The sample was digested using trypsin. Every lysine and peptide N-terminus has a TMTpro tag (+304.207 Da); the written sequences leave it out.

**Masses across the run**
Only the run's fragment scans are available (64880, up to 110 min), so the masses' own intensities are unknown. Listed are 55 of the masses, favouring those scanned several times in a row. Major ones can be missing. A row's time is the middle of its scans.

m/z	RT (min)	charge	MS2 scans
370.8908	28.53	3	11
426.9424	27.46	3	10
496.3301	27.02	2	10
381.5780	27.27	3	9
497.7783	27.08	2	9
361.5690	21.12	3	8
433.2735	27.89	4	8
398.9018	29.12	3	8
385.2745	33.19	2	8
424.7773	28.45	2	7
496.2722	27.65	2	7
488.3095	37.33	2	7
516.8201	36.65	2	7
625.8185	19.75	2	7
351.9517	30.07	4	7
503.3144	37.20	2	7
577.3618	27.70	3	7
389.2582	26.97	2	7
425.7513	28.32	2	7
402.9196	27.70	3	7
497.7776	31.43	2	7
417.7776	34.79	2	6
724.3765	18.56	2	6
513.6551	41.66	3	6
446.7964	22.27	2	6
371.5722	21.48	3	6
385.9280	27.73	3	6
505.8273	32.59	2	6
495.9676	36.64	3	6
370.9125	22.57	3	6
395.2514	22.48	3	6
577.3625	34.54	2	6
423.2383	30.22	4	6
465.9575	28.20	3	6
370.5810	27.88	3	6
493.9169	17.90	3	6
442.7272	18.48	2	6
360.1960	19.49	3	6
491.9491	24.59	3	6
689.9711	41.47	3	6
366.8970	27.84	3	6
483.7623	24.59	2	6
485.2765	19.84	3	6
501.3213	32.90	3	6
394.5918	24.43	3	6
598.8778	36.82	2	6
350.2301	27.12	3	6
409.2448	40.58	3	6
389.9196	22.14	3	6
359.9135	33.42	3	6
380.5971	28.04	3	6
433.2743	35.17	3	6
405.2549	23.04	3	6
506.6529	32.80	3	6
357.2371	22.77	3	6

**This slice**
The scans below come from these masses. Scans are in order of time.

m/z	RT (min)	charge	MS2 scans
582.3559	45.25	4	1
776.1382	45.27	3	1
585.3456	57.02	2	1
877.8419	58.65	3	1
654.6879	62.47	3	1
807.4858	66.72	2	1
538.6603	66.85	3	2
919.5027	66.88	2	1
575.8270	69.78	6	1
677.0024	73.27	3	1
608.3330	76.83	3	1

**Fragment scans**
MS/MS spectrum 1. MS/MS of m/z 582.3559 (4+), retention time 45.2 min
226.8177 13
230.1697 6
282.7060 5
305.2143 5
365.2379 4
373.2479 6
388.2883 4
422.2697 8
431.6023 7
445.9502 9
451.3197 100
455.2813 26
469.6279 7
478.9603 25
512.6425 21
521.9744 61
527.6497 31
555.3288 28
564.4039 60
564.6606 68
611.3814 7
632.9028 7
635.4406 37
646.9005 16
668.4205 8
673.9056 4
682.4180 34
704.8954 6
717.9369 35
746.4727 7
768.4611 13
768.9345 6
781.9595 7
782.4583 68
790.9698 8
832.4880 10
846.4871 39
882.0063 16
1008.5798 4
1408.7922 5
Call: RKAEQAAAEQALK (near certain)
Annotated peaks: 282.7060 -> y2²⁺, 305.2143 -> cleaved tag, 365.2379 -> b4³⁺, 431.6023 -> b6³⁺, 451.3197 -> y1, 455.2813 -> b7³⁺, 478.9603 -> b8³⁺, 521.9744 -> b9³⁺, 564.4039 -> y2, 564.6606 -> b10³⁺, 611.3814 -> b5²⁺, 635.4406 -> y3, 646.9005 -> b6²⁺, 673.9056 -> b7-NH3²⁺, 682.4180 -> b7²⁺, 717.9369 -> b8²⁺, 746.4727 -> y4-NH3, 782.4583 -> b9²⁺, 846.4871 -> b10²⁺, 882.0063 -> b11²⁺

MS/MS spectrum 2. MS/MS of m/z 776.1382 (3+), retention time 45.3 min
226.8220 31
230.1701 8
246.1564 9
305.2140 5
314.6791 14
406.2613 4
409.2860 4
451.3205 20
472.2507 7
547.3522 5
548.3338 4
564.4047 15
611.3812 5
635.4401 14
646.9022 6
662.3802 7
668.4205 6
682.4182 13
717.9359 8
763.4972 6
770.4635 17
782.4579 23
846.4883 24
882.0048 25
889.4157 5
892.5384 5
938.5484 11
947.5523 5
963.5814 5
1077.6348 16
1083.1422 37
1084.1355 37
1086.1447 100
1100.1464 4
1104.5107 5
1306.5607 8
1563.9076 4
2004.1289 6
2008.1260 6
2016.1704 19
Same neutral mass as scan 1, at another charge and at about the same time. Recurring here: that scan's b7²⁺, b8²⁺, b9²⁺, b10²⁺, b11²⁺, y1, y2 and y3.
Call: RKAEQAAAEQALK (near certain)
Annotated peaks: 305.2140 -> cleaved tag, 451.3205 -> y1, 547.3522 -> b4²⁺, 564.4047 -> y2, 611.3812 -> b5²⁺, 635.4401 -> y3, 646.9022 -> b6²⁺, 682.4182 -> b7²⁺, 717.9359 -> b8²⁺, 763.4972 -> y4, 770.4635 -> prec-NH3³⁺, 782.4579 -> b9²⁺, 846.4883 -> b10²⁺, 882.0048 -> b11²⁺, 892.5384 -> y5, 938.5484 -> b12²⁺, 963.5814 -> y6, 1563.9076 -> b9

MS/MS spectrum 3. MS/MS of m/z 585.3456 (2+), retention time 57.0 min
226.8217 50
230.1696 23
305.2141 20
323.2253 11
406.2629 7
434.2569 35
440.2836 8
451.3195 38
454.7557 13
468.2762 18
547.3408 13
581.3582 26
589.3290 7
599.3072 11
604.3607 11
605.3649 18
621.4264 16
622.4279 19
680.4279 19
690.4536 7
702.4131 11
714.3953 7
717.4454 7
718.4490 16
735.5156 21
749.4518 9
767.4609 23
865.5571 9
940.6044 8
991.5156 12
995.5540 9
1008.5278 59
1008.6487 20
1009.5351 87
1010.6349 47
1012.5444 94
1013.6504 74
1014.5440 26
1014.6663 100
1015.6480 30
Call: YLVSVER (very likely)
Annotated peaks: 305.2141 -> cleaved tag, 440.2836 -> a1, 468.2762 -> b1, 581.3582 -> b2, 589.3290 -> y5, 680.4279 -> b3, 702.4131 -> y6, 749.4518 -> b4-H2O, 767.4609 -> b4

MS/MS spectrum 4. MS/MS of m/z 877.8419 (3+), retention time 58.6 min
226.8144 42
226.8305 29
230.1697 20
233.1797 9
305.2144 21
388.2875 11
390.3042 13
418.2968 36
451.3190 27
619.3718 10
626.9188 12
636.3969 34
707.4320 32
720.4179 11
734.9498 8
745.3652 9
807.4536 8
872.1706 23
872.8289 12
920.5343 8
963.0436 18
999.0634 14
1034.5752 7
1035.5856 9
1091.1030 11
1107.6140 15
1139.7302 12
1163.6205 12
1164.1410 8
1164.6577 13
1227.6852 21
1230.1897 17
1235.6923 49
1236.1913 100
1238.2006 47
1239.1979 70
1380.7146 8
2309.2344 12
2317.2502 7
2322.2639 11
Call: ISNTSLNESELKAGQK (near certain)
Annotated peaks: 305.2144 -> cleaved tag, 390.3042 -> a1, 418.2968 -> b1, 451.3190 -> y1, 619.3718 -> b3, 626.9188 -> y6²⁺, 636.3969 -> y3, 707.4320 -> y4, 720.4179 -> b4, 734.9498 -> y8²⁺, 807.4536 -> b5, 872.1706 -> prec-NH3³⁺, 920.5343 -> b6, 963.0436 -> b12²⁺, 1034.5752 -> b7, 1035.5856 -> b7 iso1, 1091.1030 -> b15²⁺, 1107.6140 -> y15²⁺, 1139.7302 -> y5, 1163.6205 -> b8

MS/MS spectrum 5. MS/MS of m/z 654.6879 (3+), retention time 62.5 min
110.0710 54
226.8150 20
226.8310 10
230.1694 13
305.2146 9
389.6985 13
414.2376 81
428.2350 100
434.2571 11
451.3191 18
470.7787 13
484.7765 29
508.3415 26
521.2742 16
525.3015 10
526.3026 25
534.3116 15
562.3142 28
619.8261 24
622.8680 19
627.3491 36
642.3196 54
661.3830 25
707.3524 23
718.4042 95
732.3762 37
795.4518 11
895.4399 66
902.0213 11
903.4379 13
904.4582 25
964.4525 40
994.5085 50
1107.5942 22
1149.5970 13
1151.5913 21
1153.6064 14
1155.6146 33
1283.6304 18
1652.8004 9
Call: EQVGHLVYGAPFANR (near certain)
Annotated peaks: 110.0710 -> imm. H, 305.2146 -> cleaved tag, 428.2350 -> b5²⁺, 434.2571 -> b1, 484.7765 -> b6²⁺, 525.3015 -> b7-H2O²⁺, 534.3116 -> b7²⁺, 562.3142 -> b2, 661.3830 -> b3, 718.4042 -> b4, 732.3762 -> y7, 895.4399 -> y8, 994.5085 -> y9, 1107.5942 -> y10

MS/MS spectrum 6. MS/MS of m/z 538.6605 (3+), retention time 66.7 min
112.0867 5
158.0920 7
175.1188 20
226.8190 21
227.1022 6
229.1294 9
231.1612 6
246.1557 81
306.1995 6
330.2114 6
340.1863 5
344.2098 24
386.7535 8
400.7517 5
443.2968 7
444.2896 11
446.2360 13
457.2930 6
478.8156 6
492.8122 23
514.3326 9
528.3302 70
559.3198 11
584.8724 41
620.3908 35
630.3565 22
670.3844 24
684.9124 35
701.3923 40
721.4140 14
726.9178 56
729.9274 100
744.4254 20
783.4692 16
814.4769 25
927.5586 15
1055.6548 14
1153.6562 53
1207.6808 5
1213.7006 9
Call: RPEIIAAIAEAR (near certain)
Annotated peaks: 112.0867 -> imm. R-NH3, 158.0920 -> y1-NH3, 175.1188 -> y1, 227.1022 -> internal-PE, 229.1294 -> y2-NH3, 231.1612 -> b1²⁺, 246.1557 -> y2, 340.1863 -> internal-PEI, 344.2098 -> b3²⁺, 400.7517 -> b4²⁺, 446.2360 -> y4, 457.2930 -> b5²⁺, 492.8122 -> b6²⁺, 528.3302 -> b7²⁺, 559.3198 -> y5, 584.8724 -> b8²⁺, 620.3908 -> b9²⁺, 630.3565 -> y6, 670.3844 -> b3-NH3, 684.9124 -> b10²⁺, 701.3923 -> y7, 783.4692 -> b4-NH3, 814.4769 -> y8, 927.5586 -> y9, 1055.6548 -> b7, 1153.6562 -> y11

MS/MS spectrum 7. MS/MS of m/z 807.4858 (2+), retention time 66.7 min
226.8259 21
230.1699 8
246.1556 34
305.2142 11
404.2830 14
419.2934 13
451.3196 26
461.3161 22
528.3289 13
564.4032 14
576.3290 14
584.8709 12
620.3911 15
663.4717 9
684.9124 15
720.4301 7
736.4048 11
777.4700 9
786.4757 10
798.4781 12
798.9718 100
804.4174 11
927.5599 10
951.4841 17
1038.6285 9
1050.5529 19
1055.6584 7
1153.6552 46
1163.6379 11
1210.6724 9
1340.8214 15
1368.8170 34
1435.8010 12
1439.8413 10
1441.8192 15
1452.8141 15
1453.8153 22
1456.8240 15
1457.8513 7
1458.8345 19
The same neutral mass as scan 6, at another charge and at about the same time. Shared peaks include that scan's b7, b7²⁺, b8²⁺, b9²⁺, b10²⁺, y2, y9 and y11.
Call: RPEIIAAIAEAR (near certain)
Annotated peaks: 246.1556 -> y2, 305.2142 -> cleaved tag, 461.3161 -> b1, 528.3289 -> b7²⁺, 584.8709 -> b8²⁺, 620.3911 -> b9²⁺, 684.9124 -> b10²⁺, 720.4301 -> b11²⁺, 798.4781 -> prec-H2O²⁺, 798.9718 -> prec-NH3²⁺, 927.5599 -> y9, 1038.6285 -> b7-NH3, 1055.6584 -> b7, 1153.6552 -> y11, 1340.8214 -> a10, 1368.8170 -> b10, 1439.8413 -> b11

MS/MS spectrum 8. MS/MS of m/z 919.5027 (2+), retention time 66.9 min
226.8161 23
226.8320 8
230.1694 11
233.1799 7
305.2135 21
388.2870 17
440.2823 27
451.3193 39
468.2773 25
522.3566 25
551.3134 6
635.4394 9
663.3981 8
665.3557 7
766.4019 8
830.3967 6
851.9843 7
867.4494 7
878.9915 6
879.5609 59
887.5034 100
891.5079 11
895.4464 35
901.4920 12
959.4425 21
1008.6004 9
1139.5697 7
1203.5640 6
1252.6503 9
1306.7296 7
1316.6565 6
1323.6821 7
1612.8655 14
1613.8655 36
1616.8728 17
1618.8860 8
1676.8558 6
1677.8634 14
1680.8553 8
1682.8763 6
Call: YM(ox)NTEPFLAK (near certain)
Annotated peaks: 305.2135 -> cleaved tag, 440.2823 -> y5²⁺, 451.3193 -> y1, 468.2773 -> b1, 522.3566 -> y2, 551.3134 -> b2-CH4SO, 635.4394 -> y3, 665.3557 -> b3-CH4SO, 766.4019 -> b4-CH4SO, 830.3967 -> b4, 879.5609 -> y5, 887.5034 -> prec-CH4SO²⁺, 895.4464 -> b5-CH4SO, 959.4425 -> b5, 1008.6004 -> y6, 1139.5697 -> b7-CH4SO, 1203.5640 -> b7, 1252.6503 -> b8-CH4SO, 1306.7296 -> y9-CH4SO, 1316.6565 -> b8, 1323.6821 -> b9-CH4SO

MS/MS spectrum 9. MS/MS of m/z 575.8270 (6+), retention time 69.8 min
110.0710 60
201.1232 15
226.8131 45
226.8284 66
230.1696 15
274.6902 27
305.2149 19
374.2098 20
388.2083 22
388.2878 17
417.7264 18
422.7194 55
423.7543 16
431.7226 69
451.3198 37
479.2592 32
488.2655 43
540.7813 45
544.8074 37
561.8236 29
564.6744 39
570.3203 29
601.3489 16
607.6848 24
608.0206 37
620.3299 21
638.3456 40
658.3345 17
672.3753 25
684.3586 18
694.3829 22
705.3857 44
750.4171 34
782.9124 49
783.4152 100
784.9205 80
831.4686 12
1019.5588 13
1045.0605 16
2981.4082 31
Call: MTTHSLLIADELEHKDEASLKR (very likely)
Annotated peaks: 110.0710 -> imm. H, 201.1232 -> internal-SL, 305.2149 -> cleaved tag, 388.2083 -> b4²⁺, 422.7194 -> b5-H2O²⁺, 431.7226 -> b5²⁺, 479.2592 -> b6-H2O²⁺, 488.2655 -> b6²⁺, 544.8074 -> b7²⁺, 561.8236 -> y7²⁺, 564.6744 -> y9³⁺, 601.3489 -> b8²⁺, 607.6848 -> y10³⁺, 608.0206 -> y10³⁺ iso1, 638.3456 -> b3, 694.3829 -> b10²⁺, 750.4171 -> y14³⁺

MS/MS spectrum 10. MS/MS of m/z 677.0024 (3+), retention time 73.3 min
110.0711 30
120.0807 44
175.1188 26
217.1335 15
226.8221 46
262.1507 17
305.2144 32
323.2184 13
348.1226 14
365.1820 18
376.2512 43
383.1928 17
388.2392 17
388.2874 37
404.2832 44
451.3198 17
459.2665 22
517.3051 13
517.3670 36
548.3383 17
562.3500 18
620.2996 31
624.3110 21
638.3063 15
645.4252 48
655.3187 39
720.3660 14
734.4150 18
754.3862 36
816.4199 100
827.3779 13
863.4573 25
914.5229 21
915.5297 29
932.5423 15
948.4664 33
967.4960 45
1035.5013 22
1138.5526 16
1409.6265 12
Call: APFGGEMSGHVFFADR (near certain)
Annotated peaks: 110.0711 -> imm. H, 120.0807 -> imm. F, 175.1188 -> y1, 305.2144 -> cleaved tag, 348.1226 -> internal-EMS, 376.2512 -> b1, 638.3063 -> b10²⁺, 655.3187 -> y5, 734.4150 -> b5, 754.3862 -> y6, 827.3779 -> y15²⁺, 863.4573 -> b6, 948.4664 -> y8, 1035.5013 -> y9, 1138.5526 -> b9, 1409.6265 -> y13
Further peaks fit a co-eluting peptide: VLQEGTFMPVGATESR/3 at m/z 676.02, with 262.1507 -> y2, 517.3670 -> b2, 620.2996 -> y6, 645.4252 -> b3, 816.4199 -> y8, 932.5423 -> b6

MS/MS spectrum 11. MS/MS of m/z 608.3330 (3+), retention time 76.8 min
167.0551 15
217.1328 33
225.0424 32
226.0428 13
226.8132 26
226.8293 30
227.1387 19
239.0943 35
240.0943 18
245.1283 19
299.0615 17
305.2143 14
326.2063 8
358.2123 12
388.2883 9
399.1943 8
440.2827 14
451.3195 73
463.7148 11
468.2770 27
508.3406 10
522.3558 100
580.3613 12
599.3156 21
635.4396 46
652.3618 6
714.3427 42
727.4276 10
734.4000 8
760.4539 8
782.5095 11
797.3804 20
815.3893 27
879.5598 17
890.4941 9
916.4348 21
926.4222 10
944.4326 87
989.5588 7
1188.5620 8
Against scan 8, the neutral mass is about 15.01 Da lighter. Shared peaks include that scan's b1, y1, y2, y3, y5 and y5²⁺. Shifted by that mass: that scan's b4 to 815.3893, b5 to 944.4326, b7 to 1188.5620.
Call: YMN(deam)TEPFLAK (near certain)
Annotated peaks: 217.1328 -> internal-PF-CO, 245.1283 -> internal-PF, 305.2143 -> cleaved tag, 358.2123 -> internal-PFL, 440.2827 -> y5²⁺, 451.3195 -> y1, 468.2770 -> b1, 522.3558 -> y2, 599.3156 -> b2, 635.4396 -> y3, 714.3427 -> b3, 782.5095 -> y4, 797.3804 -> b4-H2O, 815.3893 -> b4, 879.5598 -> y5, 916.4348 -> a5, 926.4222 -> b5-H2O, 944.4326 -> b5, 1188.5620 -> b7

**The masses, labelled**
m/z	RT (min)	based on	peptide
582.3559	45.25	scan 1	RKAEQAAAEQALK
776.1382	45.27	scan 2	RKAEQAAAEQALK
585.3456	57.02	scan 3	YLVSVER
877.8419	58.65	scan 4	ISNTSLNESELKAGQK
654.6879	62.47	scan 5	EQVGHLVYGAPFANR
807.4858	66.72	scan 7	RPEIIAAIAEAR
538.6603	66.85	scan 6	RPEIIAAIAEAR
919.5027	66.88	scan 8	YM(ox)NTEPFLAK
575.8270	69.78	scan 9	MTTHSLLIADELEHKDEASLKR
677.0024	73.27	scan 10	APFGGEMSGHVFFADR
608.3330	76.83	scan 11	YMN(deam)TEPFLAK